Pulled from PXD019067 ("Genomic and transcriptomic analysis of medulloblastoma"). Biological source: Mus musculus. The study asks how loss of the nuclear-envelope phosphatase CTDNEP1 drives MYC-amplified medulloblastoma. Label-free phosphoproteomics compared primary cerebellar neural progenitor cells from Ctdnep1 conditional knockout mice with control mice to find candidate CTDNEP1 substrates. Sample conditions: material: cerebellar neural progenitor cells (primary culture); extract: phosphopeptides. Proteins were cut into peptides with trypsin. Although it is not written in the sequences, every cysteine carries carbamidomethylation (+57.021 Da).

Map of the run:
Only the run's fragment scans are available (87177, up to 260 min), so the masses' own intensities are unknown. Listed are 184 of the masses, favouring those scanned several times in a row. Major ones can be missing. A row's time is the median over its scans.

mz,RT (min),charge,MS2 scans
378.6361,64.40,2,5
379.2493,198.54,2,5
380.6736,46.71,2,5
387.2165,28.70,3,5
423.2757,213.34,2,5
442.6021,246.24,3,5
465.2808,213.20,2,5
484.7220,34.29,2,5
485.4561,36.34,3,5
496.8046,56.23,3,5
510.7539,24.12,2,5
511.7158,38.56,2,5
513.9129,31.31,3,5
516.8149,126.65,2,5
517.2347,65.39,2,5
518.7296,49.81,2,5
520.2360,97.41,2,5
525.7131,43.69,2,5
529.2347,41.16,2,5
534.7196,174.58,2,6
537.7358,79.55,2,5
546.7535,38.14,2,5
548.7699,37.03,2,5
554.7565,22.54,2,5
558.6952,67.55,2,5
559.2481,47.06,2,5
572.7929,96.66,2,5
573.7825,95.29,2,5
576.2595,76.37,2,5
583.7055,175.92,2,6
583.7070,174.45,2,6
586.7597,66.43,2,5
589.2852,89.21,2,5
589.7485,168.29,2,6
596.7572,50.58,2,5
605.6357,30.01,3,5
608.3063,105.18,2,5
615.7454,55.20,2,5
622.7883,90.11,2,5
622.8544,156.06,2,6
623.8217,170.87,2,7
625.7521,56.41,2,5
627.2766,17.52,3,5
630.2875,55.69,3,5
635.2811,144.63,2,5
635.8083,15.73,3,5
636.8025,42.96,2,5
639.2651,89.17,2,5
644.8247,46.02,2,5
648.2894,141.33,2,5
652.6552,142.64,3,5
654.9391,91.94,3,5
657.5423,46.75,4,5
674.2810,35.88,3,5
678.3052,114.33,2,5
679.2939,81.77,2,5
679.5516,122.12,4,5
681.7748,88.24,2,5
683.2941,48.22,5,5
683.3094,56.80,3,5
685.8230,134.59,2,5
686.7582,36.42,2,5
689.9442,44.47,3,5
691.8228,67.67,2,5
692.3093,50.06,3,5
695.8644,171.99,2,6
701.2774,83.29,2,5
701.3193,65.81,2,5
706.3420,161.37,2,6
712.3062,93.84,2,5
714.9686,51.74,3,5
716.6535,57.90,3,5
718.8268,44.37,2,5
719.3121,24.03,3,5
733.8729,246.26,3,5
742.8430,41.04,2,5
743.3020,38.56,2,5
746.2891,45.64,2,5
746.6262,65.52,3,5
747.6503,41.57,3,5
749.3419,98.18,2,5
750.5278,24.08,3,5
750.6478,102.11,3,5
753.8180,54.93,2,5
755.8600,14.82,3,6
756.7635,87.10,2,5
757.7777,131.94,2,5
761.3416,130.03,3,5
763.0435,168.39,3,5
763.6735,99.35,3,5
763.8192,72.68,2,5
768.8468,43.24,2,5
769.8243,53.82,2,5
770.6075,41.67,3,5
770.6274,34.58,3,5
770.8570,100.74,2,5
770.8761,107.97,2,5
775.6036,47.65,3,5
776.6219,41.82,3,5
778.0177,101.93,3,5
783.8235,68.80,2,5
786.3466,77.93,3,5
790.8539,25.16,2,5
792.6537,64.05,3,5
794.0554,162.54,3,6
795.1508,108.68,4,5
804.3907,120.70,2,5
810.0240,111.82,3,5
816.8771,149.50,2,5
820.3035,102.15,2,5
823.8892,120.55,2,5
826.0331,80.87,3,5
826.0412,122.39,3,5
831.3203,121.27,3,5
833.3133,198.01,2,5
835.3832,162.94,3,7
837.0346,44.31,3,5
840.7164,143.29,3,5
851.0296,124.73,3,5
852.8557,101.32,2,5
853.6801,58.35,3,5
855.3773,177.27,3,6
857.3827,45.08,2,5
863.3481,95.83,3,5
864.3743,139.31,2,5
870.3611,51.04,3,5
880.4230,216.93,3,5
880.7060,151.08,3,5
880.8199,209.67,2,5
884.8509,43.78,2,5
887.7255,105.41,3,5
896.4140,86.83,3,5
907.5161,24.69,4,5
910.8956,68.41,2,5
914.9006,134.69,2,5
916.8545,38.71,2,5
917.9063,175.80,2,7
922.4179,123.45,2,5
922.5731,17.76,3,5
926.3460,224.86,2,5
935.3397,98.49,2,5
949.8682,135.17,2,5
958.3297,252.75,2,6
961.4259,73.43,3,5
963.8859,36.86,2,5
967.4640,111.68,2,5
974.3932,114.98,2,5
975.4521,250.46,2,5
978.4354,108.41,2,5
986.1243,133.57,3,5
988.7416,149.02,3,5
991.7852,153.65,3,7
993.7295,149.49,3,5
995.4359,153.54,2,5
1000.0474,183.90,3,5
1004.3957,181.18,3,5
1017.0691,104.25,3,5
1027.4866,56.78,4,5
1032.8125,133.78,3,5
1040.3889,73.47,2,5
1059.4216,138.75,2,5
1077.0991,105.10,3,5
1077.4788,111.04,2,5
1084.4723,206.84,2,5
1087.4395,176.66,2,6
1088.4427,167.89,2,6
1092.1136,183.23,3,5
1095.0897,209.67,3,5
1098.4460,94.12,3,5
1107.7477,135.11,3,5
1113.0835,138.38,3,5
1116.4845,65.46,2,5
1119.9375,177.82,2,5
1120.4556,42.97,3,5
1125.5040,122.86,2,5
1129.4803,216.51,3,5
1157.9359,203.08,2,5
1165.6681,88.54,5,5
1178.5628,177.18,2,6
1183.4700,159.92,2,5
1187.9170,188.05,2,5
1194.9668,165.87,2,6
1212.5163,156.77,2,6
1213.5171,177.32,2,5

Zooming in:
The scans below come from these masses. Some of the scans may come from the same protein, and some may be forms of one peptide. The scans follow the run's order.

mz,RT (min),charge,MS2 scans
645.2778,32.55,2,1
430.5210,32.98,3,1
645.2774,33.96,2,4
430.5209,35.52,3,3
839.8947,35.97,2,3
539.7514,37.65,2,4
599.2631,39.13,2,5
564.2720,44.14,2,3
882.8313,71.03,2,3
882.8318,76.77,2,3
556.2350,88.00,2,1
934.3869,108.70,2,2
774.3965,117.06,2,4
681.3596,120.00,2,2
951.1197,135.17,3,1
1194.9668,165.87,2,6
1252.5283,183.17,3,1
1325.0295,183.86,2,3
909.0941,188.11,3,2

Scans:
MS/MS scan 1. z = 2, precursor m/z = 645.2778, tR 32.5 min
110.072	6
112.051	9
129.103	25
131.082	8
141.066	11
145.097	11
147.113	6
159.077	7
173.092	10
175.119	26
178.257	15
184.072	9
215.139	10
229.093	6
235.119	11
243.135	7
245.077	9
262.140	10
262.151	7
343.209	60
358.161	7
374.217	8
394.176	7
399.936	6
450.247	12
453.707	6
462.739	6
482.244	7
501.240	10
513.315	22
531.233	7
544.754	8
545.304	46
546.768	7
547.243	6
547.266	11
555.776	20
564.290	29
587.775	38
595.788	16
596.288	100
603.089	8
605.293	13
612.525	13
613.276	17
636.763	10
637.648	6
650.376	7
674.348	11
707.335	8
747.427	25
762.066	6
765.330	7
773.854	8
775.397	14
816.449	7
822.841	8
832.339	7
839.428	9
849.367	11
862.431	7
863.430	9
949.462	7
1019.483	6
Peptide call: NNM[Oxidation]S[Phospho]PHGIPAR
P(correct): 99%
Peaks accounted for:
110.072	6	immonium H
112.051	9	?
129.103	25	?
131.082	8	?
141.066	11	?
145.097	11	?
147.113	6	?
159.077	7	?
173.092	10	?
175.119	26	y1
178.257	15	?
184.072	9	?
215.139	10	?
229.093	6	b2
235.119	11	?
243.135	7	?
245.077	9	?
262.140	10	?
262.151	7	?
343.209	60	y3
358.161	7	?
374.217	8	y7++
394.176	7	?
399.936	6	?
450.247	12	?
453.707	6	?
462.739	6	?
482.244	7	y9-H3PO4++
501.240	10	?
513.315	22	y5
531.233	7	y9++
544.754	8	?
545.304	46	?
546.768	7	?
547.243	6	?
547.266	11	?
555.776	20	?
564.290	29	?
587.775	38	?
595.788	16	?
596.288	100	parent-H3PO4++
603.089	8	?
605.293	13	?
612.525	13	?
613.276	17	parent-CH4SO++
636.763	10	parent-NH3++
637.648	6	?
650.376	7	y6
674.348	11	?
707.335	8	?
747.427	25	y7
762.066	6	?
765.330	7	?
773.854	8	?
775.397	14	?
816.449	7	y8-H3PO4
822.841	8	?
832.339	7	?
839.428	9	?
849.367	11	b8-H3PO4
862.431	7	?
863.430	9	?
949.462	7	?
1019.483	6	?

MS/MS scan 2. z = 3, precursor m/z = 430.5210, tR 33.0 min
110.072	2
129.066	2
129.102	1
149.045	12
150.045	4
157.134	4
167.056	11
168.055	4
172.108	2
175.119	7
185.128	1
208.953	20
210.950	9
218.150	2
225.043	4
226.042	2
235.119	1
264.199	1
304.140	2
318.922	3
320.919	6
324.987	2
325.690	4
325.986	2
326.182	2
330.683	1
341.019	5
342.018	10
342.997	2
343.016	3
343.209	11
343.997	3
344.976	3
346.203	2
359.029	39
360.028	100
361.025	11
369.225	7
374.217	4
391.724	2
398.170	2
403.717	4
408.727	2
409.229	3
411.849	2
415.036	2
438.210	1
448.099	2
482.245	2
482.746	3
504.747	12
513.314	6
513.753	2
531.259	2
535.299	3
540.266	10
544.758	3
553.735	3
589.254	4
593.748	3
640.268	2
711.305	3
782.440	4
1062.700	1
Same neutral mass as scan 1, at another charge and at about the same time. The peaks in common include scan 1's y1, y3, y5 and y7++.
Peptide call: NNM[Oxidation]S[Phospho]PHGIPAR
P(correct): 90%
Peaks accounted for:
110.072	2	immonium H
129.066	2	?
129.102	1	?
149.045	12	?
150.045	4	?
157.134	4	?
167.056	11	?
168.055	4	?
172.108	2	y3++
175.119	7	y1
185.128	1	?
208.953	20	?
210.950	9	?
218.150	2	?
225.043	4	?
226.042	2	?
235.119	1	?
264.199	1	?
304.140	2	?
318.922	3	?
320.919	6	?
324.987	2	?
325.690	4	y6++
325.986	2	?
326.182	2	y3-NH3
330.683	1	?
341.019	5	?
342.018	10	?
342.997	2	?
343.016	3	?
343.209	11	y3
343.997	3	?
344.976	3	?
346.203	2	?
359.029	39	?
360.028	100	?
361.025	11	?
369.225	7	?
374.217	4	y7++
391.724	2	?
398.170	2	?
403.717	4	?
408.727	2	y8-H3PO4++
409.229	3	?
411.849	2	?
415.036	2	?
438.210	1	?
448.099	2	?
482.245	2	y9-H3PO4++
482.746	3	?
504.747	12	?
513.314	6	y5
513.753	2	?
531.259	2	?
535.299	3	?
540.266	10	?
544.758	3	?
553.735	3	?
589.254	4	?
593.748	3	?
640.268	2	?
711.305	3	?
782.440	4	?
1062.700	1	?

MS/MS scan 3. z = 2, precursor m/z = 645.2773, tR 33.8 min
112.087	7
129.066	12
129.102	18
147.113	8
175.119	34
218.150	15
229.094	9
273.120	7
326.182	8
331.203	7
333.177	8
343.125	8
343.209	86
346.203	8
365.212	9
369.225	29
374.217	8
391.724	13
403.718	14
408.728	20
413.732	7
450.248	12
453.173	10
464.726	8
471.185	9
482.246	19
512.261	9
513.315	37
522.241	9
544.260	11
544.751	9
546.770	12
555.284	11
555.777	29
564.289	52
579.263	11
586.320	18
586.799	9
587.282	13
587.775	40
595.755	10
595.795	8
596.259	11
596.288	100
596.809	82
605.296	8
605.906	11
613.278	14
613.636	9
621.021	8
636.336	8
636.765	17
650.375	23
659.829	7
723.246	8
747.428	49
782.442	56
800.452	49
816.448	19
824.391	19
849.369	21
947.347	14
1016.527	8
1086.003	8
The same precursor as scan 1. The peaks in common include that scan's b2, y1, y3, y5, y6, y7 and y7++.
Peptide call: NNM[Oxidation]S[Phospho]PHGIPAR
P(correct): 99%
Peaks accounted for:
112.087	7	immonium R-NH3
129.066	12	?
129.102	18	?
147.113	8	?
175.119	34	y1
218.150	15	?
229.094	9	b2
273.120	7	?
326.182	8	y3-NH3
331.203	7	?
333.177	8	?
343.125	8	?
343.209	86	y3
346.203	8	?
365.212	9	?
369.225	29	?
374.217	8	y7++
391.724	13	?
403.718	14	?
408.728	20	y8-H3PO4++
413.732	7	?
450.248	12	?
453.173	10	?
464.726	8	?
471.185	9	?
482.246	19	y9-H3PO4++
512.261	9	?
513.315	37	y5
522.241	9	?
544.260	11	?
544.751	9	?
546.770	12	?
555.284	11	?
555.777	29	?
564.289	52	?
579.263	11	?
586.320	18	?
586.799	9	?
587.282	13	?
587.775	40	?
595.755	10	?
595.795	8	?
596.259	11	?
596.288	100	parent-H3PO4++
596.809	82	?
605.296	8	?
605.906	11	?
613.278	14	parent-CH4SO++
613.636	9	?
621.021	8	?
636.336	8	?
636.765	17	parent-NH3++
650.375	23	y6
659.829	7	?
723.246	8	?
747.428	49	y7
782.442	56	?
800.452	49	?
816.448	19	y8-H3PO4
824.391	19	?
849.369	21	b8-H3PO4
947.347	14	b8
1016.527	8	?
1086.003	8	?

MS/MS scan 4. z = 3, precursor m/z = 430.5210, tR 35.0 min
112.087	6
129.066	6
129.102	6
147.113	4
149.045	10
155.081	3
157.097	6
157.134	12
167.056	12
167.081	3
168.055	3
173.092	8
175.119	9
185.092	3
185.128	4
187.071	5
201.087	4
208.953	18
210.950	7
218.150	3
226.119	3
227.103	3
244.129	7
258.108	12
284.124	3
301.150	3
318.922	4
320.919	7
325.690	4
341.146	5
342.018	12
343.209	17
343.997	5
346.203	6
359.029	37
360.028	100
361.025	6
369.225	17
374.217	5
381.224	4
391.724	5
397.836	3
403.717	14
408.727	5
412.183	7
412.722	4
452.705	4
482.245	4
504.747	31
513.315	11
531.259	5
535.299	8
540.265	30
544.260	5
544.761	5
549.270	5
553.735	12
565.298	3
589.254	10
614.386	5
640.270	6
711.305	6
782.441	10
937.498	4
Same precursor as scan 2, but 2 min later. The peaks in common include that scan's y1, y3, y5, y6++ and y7++.
Peptide call: NNM[Oxidation]S[Phospho]PHGIPAR
P(correct): 90%
Peaks accounted for:
112.087	6	immonium R-NH3
129.066	6	?
129.102	6	?
147.113	4	?
149.045	10	?
155.081	3	?
157.097	6	?
157.134	12	?
167.056	12	?
167.081	3	?
168.055	3	?
173.092	8	?
175.119	9	y1
185.092	3	?
185.128	4	?
187.071	5	?
201.087	4	?
208.953	18	?
210.950	7	?
218.150	3	?
226.119	3	?
227.103	3	?
244.129	7	?
258.108	12	?
284.124	3	?
301.150	3	?
318.922	4	?
320.919	7	?
325.690	4	y6++
341.146	5	?
342.018	12	?
343.209	17	y3
343.997	5	?
346.203	6	?
359.029	37	?
360.028	100	?
361.025	6	?
369.225	17	?
374.217	5	y7++
381.224	4	?
391.724	5	?
397.836	3	?
403.717	14	?
408.727	5	y8-H3PO4++
412.183	7	?
412.722	4	?
452.705	4	?
482.245	4	y9-H3PO4++
504.747	31	?
513.315	11	y5
531.259	5	?
535.299	8	?
540.265	30	?
544.260	5	?
544.761	5	?
549.270	5	?
553.735	12	?
565.298	3	?
589.254	10	?
614.386	5	?
640.270	6	?
711.305	6	?
782.441	10	?
937.498	4	?

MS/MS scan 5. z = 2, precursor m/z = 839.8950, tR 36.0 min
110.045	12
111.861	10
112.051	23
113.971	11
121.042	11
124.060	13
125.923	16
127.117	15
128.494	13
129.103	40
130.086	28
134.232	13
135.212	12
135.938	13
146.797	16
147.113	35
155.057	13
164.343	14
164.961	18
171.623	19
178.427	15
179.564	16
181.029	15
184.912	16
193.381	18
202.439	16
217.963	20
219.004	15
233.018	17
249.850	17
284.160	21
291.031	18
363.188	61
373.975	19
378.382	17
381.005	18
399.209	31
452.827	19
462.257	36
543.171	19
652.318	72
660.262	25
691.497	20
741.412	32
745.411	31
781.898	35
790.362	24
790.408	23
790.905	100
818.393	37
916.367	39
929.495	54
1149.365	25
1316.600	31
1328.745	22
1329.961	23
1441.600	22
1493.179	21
Peptide call: AGGGRPSS[Phospho]PSPSVVSEK
P(correct): 75%
Alternatives: AGGGRPS[Phospho]SPSPSVVSEK (15%)
Localization is not certain.
Peaks accounted for (best match):
110.045	12	?
111.861	10	?
112.051	23	?
113.971	11	?
121.042	11	?
124.060	13	?
125.923	16	?
127.117	15	?
128.494	13	?
129.103	40	y1-H2O
130.086	28	y1-NH3
134.232	13	?
135.212	12	?
135.938	13	?
146.797	16	?
147.113	35	y1
155.057	13	?
164.343	14	?
164.961	18	?
171.623	19	?
178.427	15	?
179.564	16	?
181.029	15	?
184.912	16	?
193.381	18	?
202.439	16	?
217.963	20	?
219.004	15	?
233.018	17	?
249.850	17	?
284.160	21	internal PSV
291.031	18	?
363.188	61	y3
373.975	19	?
378.382	17	?
381.005	18	?
399.209	31	b5
452.827	19	?
462.257	36	y4
543.171	19	?
652.318	72	b8-H3PO4
660.262	25	?
691.497	20	?
741.412	32	?
745.411	31	y7
781.898	35	?
790.362	24	?
790.408	23	?
790.905	100	parent-H3PO4++
818.393	37	?
916.367	39	b10-H2O
929.495	54	y9
1149.365	25	?
1316.600	31	b14
1328.745	22	?
1329.961	23	?
1441.600	22	?
1493.179	21	?

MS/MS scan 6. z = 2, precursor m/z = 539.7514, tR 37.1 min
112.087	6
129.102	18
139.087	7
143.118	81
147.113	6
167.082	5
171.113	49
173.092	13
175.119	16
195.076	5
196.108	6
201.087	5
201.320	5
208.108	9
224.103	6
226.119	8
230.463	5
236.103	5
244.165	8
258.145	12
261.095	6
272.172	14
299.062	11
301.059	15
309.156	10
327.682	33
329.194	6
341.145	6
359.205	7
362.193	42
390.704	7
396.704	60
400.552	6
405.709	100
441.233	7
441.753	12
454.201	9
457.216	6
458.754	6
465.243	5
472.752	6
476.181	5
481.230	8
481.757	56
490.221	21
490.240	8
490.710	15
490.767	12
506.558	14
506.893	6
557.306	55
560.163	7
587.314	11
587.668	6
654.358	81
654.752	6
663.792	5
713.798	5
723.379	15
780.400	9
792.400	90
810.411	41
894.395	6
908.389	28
Peptide call: AVSS[Phospho]PPTSPR
P(correct): 99%
Peaks accounted for:
112.087	6	immonium R-NH3
129.102	18	?
139.087	7	?
143.118	81	a2
147.113	6	?
167.082	5	?
171.113	49	b2
173.092	13	?
175.119	16	y1
195.076	5	?
196.108	6	?
201.087	5	?
201.320	5	?
208.108	9	?
224.103	6	?
226.119	8	?
230.463	5	?
236.103	5	?
244.165	8	?
258.145	12	b3
261.095	6	?
272.172	14	y2
299.062	11	?
301.059	15	?
309.156	10	?
327.682	33	y6++
329.194	6	?
341.145	6	?
359.205	7	y3
362.193	42	y7-H3PO4++
390.704	7	?
396.704	60	?
400.552	6	?
405.709	100	y8-H3PO4++
441.233	7	?
441.753	12	?
454.201	9	?
457.216	6	?
458.754	6	?
465.243	5	?
472.752	6	?
476.181	5	?
481.230	8	?
481.757	56	?
490.221	21	?
490.240	8	?
490.710	15	?
490.767	12	parent-H3PO4++
506.558	14	?
506.893	6	?
557.306	55	y5
560.163	7	?
587.314	11	?
587.668	6	?
654.358	81	y6
654.752	6	?
663.792	5	?
713.798	5	?
723.379	15	y7-H3PO4
780.400	9	?
792.400	90	?
810.411	41	y8-H3PO4
894.395	6	?
908.389	28	y8

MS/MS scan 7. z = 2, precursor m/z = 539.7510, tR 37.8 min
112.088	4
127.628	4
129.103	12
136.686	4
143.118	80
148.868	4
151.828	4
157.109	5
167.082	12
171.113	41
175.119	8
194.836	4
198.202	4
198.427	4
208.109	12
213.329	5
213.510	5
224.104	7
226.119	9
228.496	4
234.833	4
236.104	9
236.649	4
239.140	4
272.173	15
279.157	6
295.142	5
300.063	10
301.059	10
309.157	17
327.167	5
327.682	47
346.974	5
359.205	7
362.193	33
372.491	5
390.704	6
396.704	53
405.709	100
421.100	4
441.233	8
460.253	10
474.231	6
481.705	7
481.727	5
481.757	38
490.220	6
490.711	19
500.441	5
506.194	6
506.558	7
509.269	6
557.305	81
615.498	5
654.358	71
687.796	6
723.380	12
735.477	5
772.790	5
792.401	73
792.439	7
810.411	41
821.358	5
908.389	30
The same precursor as scan 6. Shared peaks include that scan's b2, y1, y2, y3, y5, y6, y6++ and y8.
Peptide call: AVSS[Phospho]PPTSPR
P(correct): 99%
Peaks accounted for:
112.088	4	immonium R-NH3
127.628	4	?
129.103	12	?
136.686	4	?
143.118	80	a2
148.868	4	?
151.828	4	?
157.109	5	y1-H2O
167.082	12	?
171.113	41	b2
175.119	8	y1
194.836	4	?
198.202	4	?
198.427	4	?
208.109	12	?
213.329	5	?
213.510	5	?
224.104	7	?
226.119	9	?
228.496	4	?
234.833	4	?
236.104	9	?
236.649	4	?
239.140	4	?
272.173	15	y2
279.157	6	y5++
295.142	5	?
300.063	10	?
301.059	10	?
309.157	17	?
327.167	5	b4-H3PO4
327.682	47	y6++
346.974	5	?
359.205	7	y3
362.193	33	y7-H3PO4++
372.491	5	?
390.704	6	?
396.704	53	?
405.709	100	y8-H3PO4++
421.100	4	?
441.233	8	?
460.253	10	y4
474.231	6	?
481.705	7	?
481.727	5	?
481.757	38	?
490.220	6	?
490.711	19	?
500.441	5	?
506.194	6	?
506.558	7	?
509.269	6	?
557.305	81	y5
615.498	5	?
654.358	71	y6
687.796	6	?
723.380	12	y7-H3PO4
735.477	5	?
772.790	5	?
792.401	73	?
792.439	7	?
810.411	41	y8-H3PO4
821.358	5	y7
908.389	30	y8

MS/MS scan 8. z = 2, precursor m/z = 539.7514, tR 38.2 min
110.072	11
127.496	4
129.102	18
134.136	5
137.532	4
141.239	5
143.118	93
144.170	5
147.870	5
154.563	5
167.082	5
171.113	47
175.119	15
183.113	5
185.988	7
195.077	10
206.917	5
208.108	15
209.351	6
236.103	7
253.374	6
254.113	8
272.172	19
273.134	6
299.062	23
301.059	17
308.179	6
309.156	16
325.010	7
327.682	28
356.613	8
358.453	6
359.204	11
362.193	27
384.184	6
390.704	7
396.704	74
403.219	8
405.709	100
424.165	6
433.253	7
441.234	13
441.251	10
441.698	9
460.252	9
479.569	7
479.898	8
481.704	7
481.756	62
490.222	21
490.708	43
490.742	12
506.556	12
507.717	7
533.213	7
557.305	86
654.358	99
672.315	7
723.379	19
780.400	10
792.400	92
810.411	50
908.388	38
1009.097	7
The same precursor as scan 6. The peaks in common include that scan's b2, y1, y2, y3, y5, y6, y6++ and y8.
Peptide call: AVSS[Phospho]PPTSPR
P(correct): 99%
Peaks accounted for:
110.072	11	?
127.496	4	?
129.102	18	?
134.136	5	?
137.532	4	?
141.239	5	?
143.118	93	a2
144.170	5	?
147.870	5	?
154.563	5	?
167.082	5	?
171.113	47	b2
175.119	15	y1
183.113	5	?
185.988	7	?
195.077	10	?
206.917	5	?
208.108	15	?
209.351	6	?
236.103	7	?
253.374	6	?
254.113	8	?
272.172	19	y2
273.134	6	?
299.062	23	?
301.059	17	?
308.179	6	?
309.156	16	?
325.010	7	?
327.682	28	y6++
356.613	8	?
358.453	6	?
359.204	11	y3
362.193	27	y7-H3PO4++
384.184	6	?
390.704	7	?
396.704	74	?
403.219	8	?
405.709	100	y8-H3PO4++
424.165	6	?
433.253	7	?
441.234	13	?
441.251	10	?
441.698	9	?
460.252	9	y4
479.569	7	?
479.898	8	?
481.704	7	?
481.756	62	?
490.222	21	?
490.708	43	?
490.742	12	?
506.556	12	?
507.717	7	?
533.213	7	?
557.305	86	y5
654.358	99	y6
672.315	7	?
723.379	19	y7-H3PO4
780.400	10	?
792.400	92	?
810.411	50	y8-H3PO4
908.388	38	y8
1009.097	7	?

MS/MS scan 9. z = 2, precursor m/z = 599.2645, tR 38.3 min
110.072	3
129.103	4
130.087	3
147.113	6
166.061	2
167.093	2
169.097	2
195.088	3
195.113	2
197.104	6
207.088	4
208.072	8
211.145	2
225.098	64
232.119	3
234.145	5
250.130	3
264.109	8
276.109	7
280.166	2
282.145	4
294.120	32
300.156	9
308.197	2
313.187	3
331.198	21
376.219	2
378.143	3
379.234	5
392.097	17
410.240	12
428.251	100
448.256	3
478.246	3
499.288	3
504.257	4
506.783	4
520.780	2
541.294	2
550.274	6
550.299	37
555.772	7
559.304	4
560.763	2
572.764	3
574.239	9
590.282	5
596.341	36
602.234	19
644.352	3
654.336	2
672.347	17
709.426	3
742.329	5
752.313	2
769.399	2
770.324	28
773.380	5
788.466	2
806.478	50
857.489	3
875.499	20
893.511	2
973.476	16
Peptide call: SGLS[Phospho]PANDTGAK
P(correct): 90%
Peaks accounted for:
110.072	3	?
129.103	4	y1-H2O
130.087	3	y1-NH3
147.113	6	y1
166.061	2	?
167.093	2	?
169.097	2	?
195.088	3	?
195.113	2	?
197.104	6	?
207.088	4	?
208.072	8	?
211.145	2	?
225.098	64	?
232.119	3	?
234.145	5	?
250.130	3	?
264.109	8	?
276.109	7	?
280.166	2	?
282.145	4	?
294.120	32	?
300.156	9	?
308.197	2	?
313.187	3	?
331.198	21	?
376.219	2	y4
378.143	3	?
379.234	5	?
392.097	17	?
410.240	12	?
428.251	100	?
448.256	3	?
478.246	3	y10-H3PO4++
499.288	3	?
504.257	4	?
506.783	4	?
520.780	2	?
541.294	2	?
550.274	6	parent-H3PO4++
550.299	37	?
555.772	7	?
559.304	4	?
560.763	2	?
572.764	3	?
574.239	9	?
590.282	5	?
596.341	36	?
602.234	19	?
644.352	3	?
654.336	2	?
672.347	17	?
709.426	3	?
742.329	5	?
752.313	2	?
769.399	2	?
770.324	28	?
773.380	5	y8
788.466	2	?
806.478	50	?
857.489	3	?
875.499	20	?
893.511	2	?
973.476	16	?

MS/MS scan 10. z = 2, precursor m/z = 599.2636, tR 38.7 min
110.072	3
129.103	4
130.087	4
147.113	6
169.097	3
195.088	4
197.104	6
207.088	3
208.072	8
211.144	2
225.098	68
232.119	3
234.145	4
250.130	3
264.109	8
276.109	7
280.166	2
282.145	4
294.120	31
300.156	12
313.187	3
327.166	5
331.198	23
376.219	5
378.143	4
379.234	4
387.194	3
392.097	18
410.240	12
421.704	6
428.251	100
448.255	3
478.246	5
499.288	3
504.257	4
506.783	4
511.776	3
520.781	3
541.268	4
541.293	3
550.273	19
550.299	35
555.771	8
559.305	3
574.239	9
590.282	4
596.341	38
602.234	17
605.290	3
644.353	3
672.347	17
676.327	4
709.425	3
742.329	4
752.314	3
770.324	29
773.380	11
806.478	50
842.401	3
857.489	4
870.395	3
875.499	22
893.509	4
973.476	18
Same precursor as scan 9 and at about the same time. Recurring here: scan 9's y1, y4 and y8.
Peptide call: SGLS[Phospho]PANDTGAK
P(correct): 90%
Peaks accounted for:
110.072	3	?
129.103	4	y1-H2O
130.087	4	y1-NH3
147.113	6	y1
169.097	3	?
195.088	4	?
197.104	6	?
207.088	3	?
208.072	8	?
211.144	2	?
225.098	68	?
232.119	3	?
234.145	4	?
250.130	3	?
264.109	8	?
276.109	7	?
280.166	2	?
282.145	4	?
294.120	31	?
300.156	12	?
313.187	3	?
327.166	5	b4-H3PO4
331.198	23	?
376.219	5	y4
378.143	4	?
379.234	4	?
387.194	3	y8++
392.097	18	?
410.240	12	?
421.704	6	y9-H3PO4++
428.251	100	?
448.255	3	?
478.246	5	y10-H3PO4++
499.288	3	?
504.257	4	?
506.783	4	?
511.776	3	?
520.781	3	?
541.268	4	?
541.293	3	?
550.273	19	parent-H3PO4++
550.299	35	?
555.771	8	?
559.305	3	?
574.239	9	?
590.282	4	?
596.341	38	?
602.234	17	?
605.290	3	y6
644.353	3	?
672.347	17	?
676.327	4	y7
709.425	3	?
742.329	4	?
752.314	3	?
770.324	29	?
773.380	11	y8
806.478	50	?
842.401	3	y9-H3PO4
857.489	4	?
870.395	3	?
875.499	22	?
893.509	4	?
973.476	18	?

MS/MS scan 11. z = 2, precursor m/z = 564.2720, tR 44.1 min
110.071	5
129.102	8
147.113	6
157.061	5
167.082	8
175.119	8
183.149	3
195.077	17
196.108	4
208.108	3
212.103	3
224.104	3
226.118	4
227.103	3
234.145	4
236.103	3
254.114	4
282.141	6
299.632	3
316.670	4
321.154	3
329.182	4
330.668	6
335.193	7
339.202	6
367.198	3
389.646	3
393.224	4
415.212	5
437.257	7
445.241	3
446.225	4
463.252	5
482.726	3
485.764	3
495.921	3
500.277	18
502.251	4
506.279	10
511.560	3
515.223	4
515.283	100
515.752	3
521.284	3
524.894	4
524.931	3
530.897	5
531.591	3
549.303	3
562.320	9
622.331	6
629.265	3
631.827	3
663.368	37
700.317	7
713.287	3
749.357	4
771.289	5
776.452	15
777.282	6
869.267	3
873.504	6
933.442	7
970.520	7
Peptide call: SS[Phospho]PITVQTSK
P(correct): 80%
Alternatives: S[Phospho]SPITVQTSK (20%)
Localization is not certain.
Peaks accounted for (best match):
110.071	5	?
129.102	8	y1-H2O
147.113	6	y1
157.061	5	b2-H3PO4
167.082	8	?
175.119	8	?
183.149	3	?
195.077	17	?
196.108	4	?
208.108	3	?
212.103	3	?
224.104	3	?
226.118	4	?
227.103	3	?
234.145	4	y2
236.103	3	?
254.114	4	b3-H3PO4
282.141	6	?
299.632	3	?
316.670	4	?
321.154	3	?
329.182	4	internal TVQ
330.668	6	?
335.193	7	y3
339.202	6	?
367.198	3	b4-H3PO4
389.646	3	?
393.224	4	?
415.212	5	?
437.257	7	y8++
445.241	3	y4-H2O
446.225	4	y4-NH3
463.252	5	y4
482.726	3	?
485.764	3	?
495.921	3	?
500.277	18	?
502.251	4	?
506.279	10	?
511.560	3	?
515.223	4	?
515.283	100	parent-H3PO4++
515.752	3	?
521.284	3	?
524.894	4	?
524.931	3	?
530.897	5	?
531.591	3	?
549.303	3	?
562.320	9	y5
622.331	6	?
629.265	3	?
631.827	3	?
663.368	37	y6
700.317	7	?
713.287	3	?
749.357	4	?
771.289	5	?
776.452	15	y7
777.282	6	?
869.267	3	?
873.504	6	y8
933.442	7	?
970.520	7	?

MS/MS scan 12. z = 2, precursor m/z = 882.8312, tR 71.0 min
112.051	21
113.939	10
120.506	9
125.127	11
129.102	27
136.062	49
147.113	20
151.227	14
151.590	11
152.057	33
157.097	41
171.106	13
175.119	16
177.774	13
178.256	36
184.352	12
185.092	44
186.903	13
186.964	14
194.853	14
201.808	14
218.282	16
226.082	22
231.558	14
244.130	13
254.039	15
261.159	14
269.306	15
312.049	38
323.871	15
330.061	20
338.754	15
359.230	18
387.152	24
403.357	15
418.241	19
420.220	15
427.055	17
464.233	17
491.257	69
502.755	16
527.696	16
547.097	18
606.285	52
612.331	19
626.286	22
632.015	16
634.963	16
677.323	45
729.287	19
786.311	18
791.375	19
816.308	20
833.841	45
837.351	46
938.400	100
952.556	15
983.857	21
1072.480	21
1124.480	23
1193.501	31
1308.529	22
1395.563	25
Peptide call: SPSSDS[Phospho]WTCADASTGR
P(correct): 95%
Peaks accounted for:
112.051	21	?
113.939	10	?
120.506	9	?
125.127	11	?
129.102	27	?
136.062	49	?
147.113	20	?
151.227	14	?
151.590	11	?
152.057	33	?
157.097	41	a2
171.106	13	?
175.119	16	y1
177.774	13	?
178.256	36	?
184.352	12	?
185.092	44	b2
186.903	13	?
186.964	14	?
194.853	14	?
201.808	14	?
218.282	16	?
226.082	22	?
231.558	14	?
244.130	13	a3
254.039	15	?
261.159	14	?
269.306	15	?
312.049	38	?
323.871	15	?
330.061	20	?
338.754	15	?
359.230	18	?
387.152	24	internal PSSD
403.357	15	?
418.241	19	?
420.220	15	y4
427.055	17	?
464.233	17	?
491.257	69	y5
502.755	16	?
527.696	16	?
547.097	18	?
606.285	52	y6
612.331	19	?
626.286	22	?
632.015	16	?
634.963	16	?
677.323	45	y7
729.287	19	b7-H3PO4
786.311	18	?
791.375	19	?
816.308	20	?
833.841	45	parent-H3PO4++
837.351	46	y8
938.400	100	y9
952.556	15	?
983.857	21	?
1072.480	21	?
1124.480	23	y10
1193.501	31	y11-H3PO4
1308.529	22	y12-H3PO4
1395.563	25	y13-H3PO4

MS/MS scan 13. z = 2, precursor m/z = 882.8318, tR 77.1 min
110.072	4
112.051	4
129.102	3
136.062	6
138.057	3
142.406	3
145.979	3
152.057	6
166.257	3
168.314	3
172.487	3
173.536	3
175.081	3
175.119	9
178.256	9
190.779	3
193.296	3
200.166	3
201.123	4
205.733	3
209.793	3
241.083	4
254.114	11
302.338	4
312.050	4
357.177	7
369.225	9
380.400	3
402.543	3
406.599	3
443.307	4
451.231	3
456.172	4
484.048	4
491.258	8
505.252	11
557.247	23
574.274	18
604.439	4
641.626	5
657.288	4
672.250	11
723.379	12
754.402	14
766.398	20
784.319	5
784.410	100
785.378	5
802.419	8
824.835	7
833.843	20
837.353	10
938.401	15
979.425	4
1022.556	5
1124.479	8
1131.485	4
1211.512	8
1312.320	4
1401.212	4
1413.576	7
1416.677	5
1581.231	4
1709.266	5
The same precursor as scan 12, but 6 min later. A modification may sit on another residue here, which would move the fragments between the two sites. The peaks in common include that scan's y1, y5, y8, y9 and y10.
Peptide call: S[Phospho]PSSDSWTCADASTGR
P(correct): 80%
Alternatives: SPS[Phospho]SDSWTCADASTGR (5%)
Localization is not certain.
Peaks accounted for (best match):
110.072	4	?
112.051	4	?
129.102	3	?
136.062	6	?
138.057	3	?
142.406	3	?
145.979	3	?
152.057	6	?
166.257	3	?
168.314	3	?
172.487	3	?
173.536	3	?
175.081	3	?
175.119	9	y1
178.256	9	?
190.779	3	?
193.296	3	?
200.166	3	?
201.123	4	?
205.733	3	?
209.793	3	?
241.083	4	?
254.114	11	b3-H3PO4
302.338	4	?
312.050	4	?
357.177	7	?
369.225	9	?
380.400	3	?
402.543	3	?
406.599	3	?
443.307	4	?
451.231	3	?
456.172	4	b5-H3PO4
484.048	4	?
491.258	8	y5
505.252	11	?
557.247	23	?
574.274	18	?
604.439	4	?
641.626	5	?
657.288	4	?
672.250	11	?
723.379	12	?
754.402	14	?
766.398	20	?
784.319	5	?
784.410	100	?
785.378	5	?
802.419	8	?
824.835	7	?
833.843	20	parent-H3PO4++
837.353	10	y8
938.401	15	y9
979.425	4	?
1022.556	5	?
1124.479	8	y10
1131.485	4	?
1211.512	8	y11
1312.320	4	?
1401.212	4	?
1413.576	7	y13
1416.677	5	?
1581.231	4	?
1709.266	5	?

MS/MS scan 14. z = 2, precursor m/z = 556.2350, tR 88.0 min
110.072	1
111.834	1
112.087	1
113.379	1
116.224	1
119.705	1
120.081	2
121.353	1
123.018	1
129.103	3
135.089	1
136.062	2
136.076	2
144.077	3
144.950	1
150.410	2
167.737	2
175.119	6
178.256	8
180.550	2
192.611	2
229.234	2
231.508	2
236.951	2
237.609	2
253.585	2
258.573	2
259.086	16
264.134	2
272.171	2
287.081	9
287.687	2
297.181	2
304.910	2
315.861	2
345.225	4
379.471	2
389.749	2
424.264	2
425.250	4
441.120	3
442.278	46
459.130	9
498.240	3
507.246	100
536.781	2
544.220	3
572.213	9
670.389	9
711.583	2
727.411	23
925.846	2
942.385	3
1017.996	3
Peptide call: GS[Phospho]CGDLPGLR
P(correct): 99%
Peaks accounted for:
110.072	1	?
111.834	1	?
112.087	1	immonium R-NH3
113.379	1	?
116.224	1	?
119.705	1	?
120.081	2	?
121.353	1	?
123.018	1	?
129.103	3	?
135.089	1	?
136.062	2	?
136.076	2	?
144.077	3	?
144.950	1	?
150.410	2	?
167.737	2	?
175.119	6	y1
178.256	8	?
180.550	2	?
192.611	2	?
229.234	2	?
231.508	2	?
236.951	2	?
237.609	2	?
253.585	2	?
258.573	2	?
259.086	16	?
264.134	2	?
272.171	2	?
287.081	9	b3-H3PO4
287.687	2	?
297.181	2	?
304.910	2	?
315.861	2	?
345.225	4	y3
379.471	2	?
389.749	2	?
424.264	2	y4-H2O
425.250	4	y4-NH3
441.120	3	?
442.278	46	y4
459.130	9	b5-H3PO4
498.240	3	?
507.246	100	parent-H3PO4++
536.781	2	?
544.220	3	?
572.213	9	b6-H3PO4
670.389	9	y6
711.583	2	?
727.411	23	y7
925.846	2	?
942.385	3	?
1017.996	3	?

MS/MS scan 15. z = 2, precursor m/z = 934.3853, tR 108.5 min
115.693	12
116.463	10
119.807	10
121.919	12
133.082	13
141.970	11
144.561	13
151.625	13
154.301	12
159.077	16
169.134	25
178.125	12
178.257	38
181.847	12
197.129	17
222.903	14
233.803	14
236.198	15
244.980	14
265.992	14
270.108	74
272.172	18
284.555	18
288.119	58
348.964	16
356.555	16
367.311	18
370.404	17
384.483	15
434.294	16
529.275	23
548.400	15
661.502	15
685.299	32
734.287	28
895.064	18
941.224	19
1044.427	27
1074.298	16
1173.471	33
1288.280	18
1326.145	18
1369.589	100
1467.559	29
Peptide call: DATIPVES[Phospho]DTDDEGAPR
P(correct): 65%
Alternatives: DATIPVESDT[Phospho]DDEGAPR (25%)
Localization is not certain.
Peaks accounted for (best match):
115.693	12	?
116.463	10	?
119.807	10	?
121.919	12	?
133.082	13	?
141.970	11	?
144.561	13	?
151.625	13	?
154.301	12	?
159.077	16	a2
169.134	25	internal PV-CO
178.125	12	?
178.257	38	?
181.847	12	?
197.129	17	internal PV
222.903	14	?
233.803	14	?
236.198	15	?
244.980	14	?
265.992	14	?
270.108	74	b3-H2O
272.172	18	y2
284.555	18	?
288.119	58	b3
348.964	16	?
356.555	16	?
367.311	18	?
370.404	17	?
384.483	15	?
434.294	16	?
529.275	23	y5
548.400	15	?
661.502	15	?
685.299	32	y13-H3PO4++
734.287	28	y13++
895.064	18	?
941.224	19	?
1044.427	27	y10-H3PO4
1074.298	16	?
1173.471	33	y11-H3PO4
1288.280	18	?
1326.145	18	?
1369.589	100	y13-H3PO4
1467.559	29	y13

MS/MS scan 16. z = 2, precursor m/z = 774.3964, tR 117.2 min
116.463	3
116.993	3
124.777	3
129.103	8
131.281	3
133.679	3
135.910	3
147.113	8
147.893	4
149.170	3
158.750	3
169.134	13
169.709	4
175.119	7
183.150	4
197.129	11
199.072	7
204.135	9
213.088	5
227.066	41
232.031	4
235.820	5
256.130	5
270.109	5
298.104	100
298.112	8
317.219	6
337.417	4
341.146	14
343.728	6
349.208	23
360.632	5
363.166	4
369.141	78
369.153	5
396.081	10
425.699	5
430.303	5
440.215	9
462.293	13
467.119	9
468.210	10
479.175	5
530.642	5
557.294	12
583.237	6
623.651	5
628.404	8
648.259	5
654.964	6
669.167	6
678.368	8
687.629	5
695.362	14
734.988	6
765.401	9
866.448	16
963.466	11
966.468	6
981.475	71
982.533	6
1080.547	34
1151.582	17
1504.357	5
Peptide call: SAPVINNGS[Phospho]PTILGK
P(correct): 90%
Peaks accounted for:
116.463	3	?
116.993	3	?
124.777	3	?
129.103	8	y1-H2O
131.281	3	?
133.679	3	?
135.910	3	?
147.113	8	y1
147.893	4	?
149.170	3	?
158.750	3	?
169.134	13	?
169.709	4	?
175.119	7	?
183.150	4	?
197.129	11	?
199.072	7	?
204.135	9	y2
213.088	5	?
227.066	41	?
232.031	4	?
235.820	5	?
256.130	5	b3
270.109	5	?
298.104	100	?
298.112	8	?
317.219	6	y3
337.417	4	?
341.146	14	?
343.728	6	?
349.208	23	?
360.632	5	?
363.166	4	?
369.141	78	?
369.153	5	?
396.081	10	?
425.699	5	?
430.303	5	y4
440.215	9	?
462.293	13	?
467.119	9	?
468.210	10	?
479.175	5	?
530.642	5	?
557.294	12	?
583.237	6	?
623.651	5	?
628.404	8	y6
648.259	5	?
654.964	6	?
669.167	6	?
678.368	8	?
687.629	5	?
695.362	14	y13++
734.988	6	?
765.401	9	?
866.448	16	?
963.466	11	?
966.468	6	y9
981.475	71	?
982.533	6	y10-H3PO4
1080.547	34	?
1151.582	17	?
1504.357	5	?

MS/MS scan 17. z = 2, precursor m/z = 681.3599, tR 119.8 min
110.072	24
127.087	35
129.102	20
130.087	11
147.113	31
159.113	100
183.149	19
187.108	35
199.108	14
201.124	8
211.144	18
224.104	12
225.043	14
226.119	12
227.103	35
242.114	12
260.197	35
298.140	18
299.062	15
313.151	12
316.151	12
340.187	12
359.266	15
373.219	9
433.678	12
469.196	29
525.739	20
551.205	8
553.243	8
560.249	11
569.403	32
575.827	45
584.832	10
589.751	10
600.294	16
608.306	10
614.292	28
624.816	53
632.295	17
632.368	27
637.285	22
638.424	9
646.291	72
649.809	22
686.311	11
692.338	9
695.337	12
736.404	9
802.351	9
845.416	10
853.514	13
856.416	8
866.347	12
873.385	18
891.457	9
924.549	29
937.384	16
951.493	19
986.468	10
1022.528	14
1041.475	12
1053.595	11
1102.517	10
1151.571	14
Peptide call: LPEASQS[Phospho]PLVLK
P(correct): 99%
Peaks accounted for:
110.072	24	?
127.087	35	?
129.102	20	y1-H2O
130.087	11	y1-NH3
147.113	31	y1
159.113	100	?
183.149	19	a2
187.108	35	?
199.108	14	?
201.124	8	?
211.144	18	b2
224.104	12	?
225.043	14	?
226.119	12	?
227.103	35	?
242.114	12	?
260.197	35	y2
298.140	18	internal PEA
299.062	15	?
313.151	12	?
316.151	12	?
340.187	12	b3
359.266	15	y3
373.219	9	?
433.678	12	?
469.196	29	?
525.739	20	?
551.205	8	?
553.243	8	?
560.249	11	?
569.403	32	y5
575.827	45	y11-H3PO4++
584.832	10	?
589.751	10	?
600.294	16	?
608.306	10	b6-H2O
614.292	28	?
624.816	53	y11++
632.295	17	?
632.368	27	parent-H3PO4++
637.285	22	?
638.424	9	y6-H3PO4
646.291	72	?
649.809	22	?
686.311	11	?
692.338	9	?
695.337	12	b7-H3PO4
736.404	9	y6
802.351	9	?
845.416	10	?
853.514	13	y8-H3PO4
856.416	8	?
866.347	12	?
873.385	18	?
891.457	9	?
924.549	29	y9-H3PO4
937.384	16	?
951.493	19	y8
986.468	10	?
1022.528	14	y9
1041.475	12	?
1053.595	11	y10-H3PO4
1102.517	10	b10
1151.571	14	y10

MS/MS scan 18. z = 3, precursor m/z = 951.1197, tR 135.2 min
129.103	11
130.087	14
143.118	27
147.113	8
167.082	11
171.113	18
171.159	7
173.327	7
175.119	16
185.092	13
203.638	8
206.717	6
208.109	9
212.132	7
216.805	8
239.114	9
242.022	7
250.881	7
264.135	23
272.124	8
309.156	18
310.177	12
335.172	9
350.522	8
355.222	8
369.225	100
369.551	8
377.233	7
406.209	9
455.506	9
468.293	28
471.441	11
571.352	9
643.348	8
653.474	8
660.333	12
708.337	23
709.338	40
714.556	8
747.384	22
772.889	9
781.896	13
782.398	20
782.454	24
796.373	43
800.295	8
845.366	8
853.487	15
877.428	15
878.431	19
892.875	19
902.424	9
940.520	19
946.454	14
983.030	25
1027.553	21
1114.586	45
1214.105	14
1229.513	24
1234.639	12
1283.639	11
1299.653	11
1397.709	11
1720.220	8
Compared with scan 6, the neutral mass is about 1772.85 Da heavier. Recurring here: that scan's b2 and y1. Moved by the same mass, divided by the ion's charge: scan 6's y6++ to 1214.11 (y24++ here).
Peptide call: AVSS[Phospho]PPTS[Phospho]PRPGSAATISSSASNIVPPR
P(correct): 65%
Alternatives: AVS[Phospho]SPPTS[Phospho]PRPGSAATISSSASNIVPPR (10%); AVSS[Phospho]PPT[Phospho]SPRPGSAATISSSASNIVPPR (5%)
Localization is not certain.
Peaks accounted for (best match):
129.103	11	?
130.087	14	?
143.118	27	a2
147.113	8	?
167.082	11	?
171.113	18	b2
171.159	7	?
173.327	7	?
175.119	16	y1
185.092	13	?
203.638	8	?
206.717	6	?
208.109	9	?
212.132	7	?
216.805	8	?
239.114	9	?
242.022	7	?
250.881	7	?
264.135	23	?
272.124	8	?
309.156	18	?
310.177	12	?
335.172	9	?
350.522	8	?
355.222	8	?
369.225	100	y3
369.551	8	?
377.233	7	?
406.209	9	?
455.506	9	?
468.293	28	y4
471.441	11	?
571.352	9	?
643.348	8	?
653.474	8	?
660.333	12	?
708.337	23	?
709.338	40	?
714.556	8	?
747.384	22	?
772.889	9	?
781.896	13	?
782.398	20	?
782.454	24	y7
796.373	43	?
800.295	8	?
845.366	8	?
853.487	15	y8
877.428	15	?
878.431	19	?
892.875	19	?
902.424	9	?
940.520	19	y9
946.454	14	?
983.030	25	y20++
1027.553	21	y10
1114.586	45	y11
1214.105	14	y24++
1229.513	24	?
1234.639	12	?
1283.639	11	?
1299.653	11	?
1397.709	11	?
1720.220	8	?

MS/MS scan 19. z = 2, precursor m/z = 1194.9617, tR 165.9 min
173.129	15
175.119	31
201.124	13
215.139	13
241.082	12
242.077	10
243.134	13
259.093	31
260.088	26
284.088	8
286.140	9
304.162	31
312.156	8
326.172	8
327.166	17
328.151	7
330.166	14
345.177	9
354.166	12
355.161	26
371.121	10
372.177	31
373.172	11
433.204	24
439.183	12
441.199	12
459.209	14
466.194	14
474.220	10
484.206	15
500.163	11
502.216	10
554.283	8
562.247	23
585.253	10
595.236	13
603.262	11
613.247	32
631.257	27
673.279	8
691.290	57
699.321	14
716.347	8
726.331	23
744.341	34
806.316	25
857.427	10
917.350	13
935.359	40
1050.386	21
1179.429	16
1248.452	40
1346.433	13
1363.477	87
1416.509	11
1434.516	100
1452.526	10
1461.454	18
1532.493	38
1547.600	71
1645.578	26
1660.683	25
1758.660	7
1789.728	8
Peptide call: GDSIEEILADS[Phospho]EDEDEEEER
P(correct): 99%
Peaks accounted for:
173.129	15	internal SI-CO
175.119	31	y1
201.124	13	internal SI
215.139	13	internal IE-CO
241.082	12	internal EE-H2O
242.077	10	b3-H2O
243.134	13	internal IE
259.093	31	internal EE
260.088	26	b3
284.088	8	?
286.140	9	?
304.162	31	y2
312.156	8	internal SIE-H2O
326.172	8	?
327.166	17	?
328.151	7	?
330.166	14	internal SIE
345.177	9	a4
354.166	12	internal IEE-H2O
355.161	26	b4-H2O
371.121	10	?
372.177	31	internal IEE
373.172	11	b4
433.204	24	y3
439.183	12	?
441.199	12	?
459.209	14	internal SIEE
466.194	14	?
474.220	10	a5
484.206	15	b5-H2O
500.163	11	?
502.216	10	b5
554.283	8	?
562.247	23	y4
585.253	10	?
595.236	13	?
603.262	11	a6
613.247	32	b6-H2O
631.257	27	b6
673.279	8	y5-H2O
691.290	57	y5
699.321	14	?
716.347	8	a7
726.331	23	b7-H2O
744.341	34	b7
806.316	25	y6
857.427	10	b8
917.350	13	y7-H2O
935.359	40	y7
1050.386	21	y8
1179.429	16	y9
1248.452	40	y10-H3PO4
1346.433	13	y10
1363.477	87	y11-H3PO4
1416.509	11	?
1434.516	100	y12-H3PO4
1452.526	10	?
1461.454	18	y11
1532.493	38	y12
1547.600	71	y13-H3PO4
1645.578	26	y13
1660.683	25	y14-H3PO4
1758.660	7	y14
1789.728	8	y15-H3PO4

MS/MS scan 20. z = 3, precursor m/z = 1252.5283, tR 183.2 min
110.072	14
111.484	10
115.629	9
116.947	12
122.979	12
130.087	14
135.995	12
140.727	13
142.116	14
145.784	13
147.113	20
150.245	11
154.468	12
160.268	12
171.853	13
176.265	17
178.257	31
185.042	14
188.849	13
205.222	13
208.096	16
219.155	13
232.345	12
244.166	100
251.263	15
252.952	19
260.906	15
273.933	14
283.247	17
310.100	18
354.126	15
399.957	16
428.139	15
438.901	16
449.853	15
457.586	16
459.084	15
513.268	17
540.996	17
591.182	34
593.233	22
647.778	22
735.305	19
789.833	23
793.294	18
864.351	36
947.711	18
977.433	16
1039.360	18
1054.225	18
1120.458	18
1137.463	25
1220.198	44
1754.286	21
Peptide call: [Gln->pyro-Glu]-QQEHSAAELCLLETPSDITCHMEEEPGS[Phospho]PGDPK
P(correct): 75%
Alternatives: [Gln->pyro-Glu]-QQEHSAAELCLLET[Phospho]PSDITCHMEEEPGSPGDPK (5%)
Localization is not certain.
Peaks accounted for (best match):
110.072	14	immonium H
111.484	10	?
115.629	9	?
116.947	12	?
122.979	12	?
130.087	14	y1-NH3
135.995	12	?
140.727	13	?
142.116	14	?
145.784	13	?
147.113	20	y1
150.245	11	?
154.468	12	?
160.268	12	?
171.853	13	?
176.265	17	?
178.257	31	?
185.042	14	?
188.849	13	?
205.222	13	?
208.096	16	?
219.155	13	?
232.345	12	?
244.166	100	y2
251.263	15	?
252.952	19	?
260.906	15	?
273.933	14	?
283.247	17	?
310.100	18	?
354.126	15	?
399.957	16	?
428.139	15	?
438.901	16	?
449.853	15	?
457.586	16	?
459.084	15	?
513.268	17	y5
540.996	17	?
591.182	34	internal PGS[Phospho]PGD
593.233	22	b5
647.778	22	?
735.305	19	b7
789.833	23	?
793.294	18	?
864.351	36	b8
947.711	18	?
977.433	16	b9
1039.360	18	?
1054.225	18	?
1120.458	18	?
1137.463	25	b10
1220.198	44	?
1754.286	21	?

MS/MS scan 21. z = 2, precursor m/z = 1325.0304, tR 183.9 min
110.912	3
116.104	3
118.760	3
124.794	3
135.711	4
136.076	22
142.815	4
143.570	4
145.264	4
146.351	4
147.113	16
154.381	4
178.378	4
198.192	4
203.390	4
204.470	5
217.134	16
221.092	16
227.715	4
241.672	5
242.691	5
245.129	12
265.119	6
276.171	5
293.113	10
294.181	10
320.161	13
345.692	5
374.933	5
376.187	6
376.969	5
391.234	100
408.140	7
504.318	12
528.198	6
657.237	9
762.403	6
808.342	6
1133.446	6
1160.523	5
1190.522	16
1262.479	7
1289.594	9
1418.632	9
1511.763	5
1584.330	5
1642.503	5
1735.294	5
Peptide call: YGVYEDENYEVES[Phospho]DDEEIPFK
P(correct): 99%
Peaks accounted for:
110.912	3	?
116.104	3	?
118.760	3	?
124.794	3	?
135.711	4	?
136.076	22	immonium Y
142.815	4	?
143.570	4	?
145.264	4	?
146.351	4	?
147.113	16	y1
154.381	4	?
178.378	4	?
198.192	4	?
203.390	4	?
204.470	5	?
217.134	16	internal PF-CO
221.092	16	b2
227.715	4	?
241.672	5	?
242.691	5	?
245.129	12	internal PF
265.119	6	internal YE-CO
276.171	5	y2-H2O
293.113	10	internal YE
294.181	10	y2
320.161	13	b3
345.692	5	?
374.933	5	?
376.187	6	?
376.969	5	?
391.234	100	y3
408.140	7	internal YED
504.318	12	y4
528.198	6	?
657.237	9	?
762.403	6	y6
808.342	6	?
1133.446	6	b9
1160.523	5	?
1190.522	16	y10-H3PO4
1262.479	7	b10
1289.594	9	y11-H3PO4
1418.632	9	y12-H3PO4
1511.763	5	?
1584.330	5	?
1642.503	5	?
1735.294	5	?

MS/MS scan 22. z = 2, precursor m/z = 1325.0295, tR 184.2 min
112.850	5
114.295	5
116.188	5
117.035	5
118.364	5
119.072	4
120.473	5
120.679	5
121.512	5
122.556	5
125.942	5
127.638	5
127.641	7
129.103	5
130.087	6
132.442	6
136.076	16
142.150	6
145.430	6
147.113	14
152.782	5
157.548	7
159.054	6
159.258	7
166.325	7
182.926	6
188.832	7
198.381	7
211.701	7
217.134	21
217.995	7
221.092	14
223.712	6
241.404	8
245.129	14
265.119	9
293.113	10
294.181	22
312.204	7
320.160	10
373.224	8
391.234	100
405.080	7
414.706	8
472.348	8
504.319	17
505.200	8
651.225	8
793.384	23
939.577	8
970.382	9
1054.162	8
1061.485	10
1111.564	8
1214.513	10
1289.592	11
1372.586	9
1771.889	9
Same precursor as scan 21 and at about the same time. Recurring here: that scan's b2, b3, y1, y2, y3 and y4.
Peptide call: YGVYEDENYEVES[Phospho]DDEEIPFK
P(correct): 90%
Peaks accounted for:
112.850	5	?
114.295	5	?
116.188	5	?
117.035	5	?
118.364	5	?
119.072	4	?
120.473	5	?
120.679	5	?
121.512	5	?
122.556	5	?
125.942	5	?
127.638	5	?
127.641	7	?
129.103	5	y1-H2O
130.087	6	y1-NH3
132.442	6	?
136.076	16	immonium Y
142.150	6	?
145.430	6	?
147.113	14	y1
152.782	5	?
157.548	7	?
159.054	6	?
159.258	7	?
166.325	7	?
182.926	6	?
188.832	7	?
198.381	7	?
211.701	7	?
217.134	21	?
217.995	7	?
221.092	14	b2
223.712	6	?
241.404	8	?
245.129	14	?
265.119	9	?
293.113	10	?
294.181	22	y2
312.204	7	?
320.160	10	b3
373.224	8	y3-H2O
391.234	100	y3
405.080	7	?
414.706	8	?
472.348	8	?
504.319	17	y4
505.200	8	?
651.225	8	?
793.384	23	?
939.577	8	?
970.382	9	b8
1054.162	8	?
1061.485	10	y9-H3PO4
1111.564	8	?
1214.513	10	?
1289.592	11	y11-H3PO4
1372.586	9	?
1771.889	9	?

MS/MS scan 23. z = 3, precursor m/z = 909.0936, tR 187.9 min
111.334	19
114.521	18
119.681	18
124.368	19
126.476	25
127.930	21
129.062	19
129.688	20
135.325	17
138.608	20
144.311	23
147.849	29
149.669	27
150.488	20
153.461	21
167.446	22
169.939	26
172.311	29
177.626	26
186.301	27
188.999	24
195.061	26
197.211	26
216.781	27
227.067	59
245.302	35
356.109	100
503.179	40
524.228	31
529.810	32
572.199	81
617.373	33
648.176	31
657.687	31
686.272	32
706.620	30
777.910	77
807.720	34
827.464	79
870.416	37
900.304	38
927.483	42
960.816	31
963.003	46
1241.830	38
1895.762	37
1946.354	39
Peptide call: [Acetyl]-S[Phospho]DEFSLADALPEQSSAKPPAVTNTK
P(correct): 90%
Peaks accounted for:
111.334	19	?
114.521	18	?
119.681	18	?
124.368	19	?
126.476	25	?
127.930	21	?
129.062	19	?
129.688	20	?
135.325	17	?
138.608	20	?
144.311	23	?
147.849	29	?
149.669	27	?
150.488	20	?
153.461	21	?
167.446	22	?
169.939	26	?
172.311	29	?
177.626	26	?
186.301	27	?
188.999	24	?
195.061	26	?
197.211	26	?
216.781	27	?
227.067	59	b2-H3PO4
245.302	35	?
356.109	100	b3-H3PO4
503.179	40	b4-H3PO4
524.228	31	?
529.810	32	?
572.199	81	?
617.373	33	?
648.176	31	?
657.687	31	?
686.272	32	?
706.620	30	?
777.910	77	y15++
807.720	34	?
827.464	79	y8
870.416	37	?
900.304	38	?
927.483	42	y18++
960.816	31	?
963.003	46	y19++
1241.830	38	?
1895.762	37	?
1946.354	39	?

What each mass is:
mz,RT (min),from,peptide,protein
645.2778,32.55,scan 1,NNM[Oxidation]S[Phospho]PHGIPAR,Mta1
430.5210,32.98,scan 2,NNM[Oxidation]S[Phospho]PHGIPAR,Mta1
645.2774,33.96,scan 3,NNM[Oxidation]S[Phospho]PHGIPAR,Mta1
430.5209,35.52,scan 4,NNM[Oxidation]S[Phospho]PHGIPAR,Mta1
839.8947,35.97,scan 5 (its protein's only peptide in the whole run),AGGGRPSS[Phospho]PSPSVVSEK (site uncertain),Cadps (rests on one peptide)
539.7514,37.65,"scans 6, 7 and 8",AVSS[Phospho]PPTSPR,Srp72
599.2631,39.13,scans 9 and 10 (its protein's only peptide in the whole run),SGLS[Phospho]PANDTGAK,Nmt1 (rests on one peptide)
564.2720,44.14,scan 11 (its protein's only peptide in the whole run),SS[Phospho]PITVQTSK (site uncertain),Ints12 (rests on one peptide)
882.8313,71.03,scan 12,SPSSDS[Phospho]WTCADASTGR,Arfgap1
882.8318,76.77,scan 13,S[Phospho]PSSDSWTCADASTGR (site uncertain),Arfgap1
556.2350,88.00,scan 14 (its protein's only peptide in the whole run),GS[Phospho]CGDLPGLR,Map3k12 (rests on one peptide)
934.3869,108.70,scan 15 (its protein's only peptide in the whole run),DATIPVES[Phospho]DTDDEGAPR (site uncertain),Nmd3 (rests on one peptide)
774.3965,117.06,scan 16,SAPVINNGS[Phospho]PTILGK,Mta1
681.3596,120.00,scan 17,LPEASQS[Phospho]PLVLK,Mta1
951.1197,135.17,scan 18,AVSS[Phospho]PPTS[Phospho]PRPGSAATISSSASNIVPPR (site uncertain),Srp72
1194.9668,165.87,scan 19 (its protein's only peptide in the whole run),GDSIEEILADS[Phospho]EDEDEEEER,Rrp12 (rests on one peptide)
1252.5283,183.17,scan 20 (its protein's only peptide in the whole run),[Gln->pyro-Glu]-QQEHSAAELCLLETPSDITCHMEEEPGS[Phospho]PGDPK (site uncertain),Chaf1a (rests on one peptide)
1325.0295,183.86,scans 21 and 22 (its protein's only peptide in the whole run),YGVYEDENYEVES[Phospho]DDEEIPFK,Rnf113a2 (rests on one peptide)
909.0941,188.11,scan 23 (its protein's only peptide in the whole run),[Acetyl]-S[Phospho]DEFSLADALPEQSSAKPPAVTNTK,Mapk1ip1l (rests on one peptide)

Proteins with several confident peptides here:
- Scans 1, 2, 3, 4, 16 and 17: 3 peptides of Metastasis-associated protein MTA1 (Mta1, Q8K4B0). These scans cover residues 446-456, 516-527 and 568-582 of its 715 residues.
- Scans 6, 7, 8 and 18: 2 peptides of Signal recognition particle subunit SRP72 (Srp72, F8VQC1). These scans cover residues 618-645 of its 671 residues.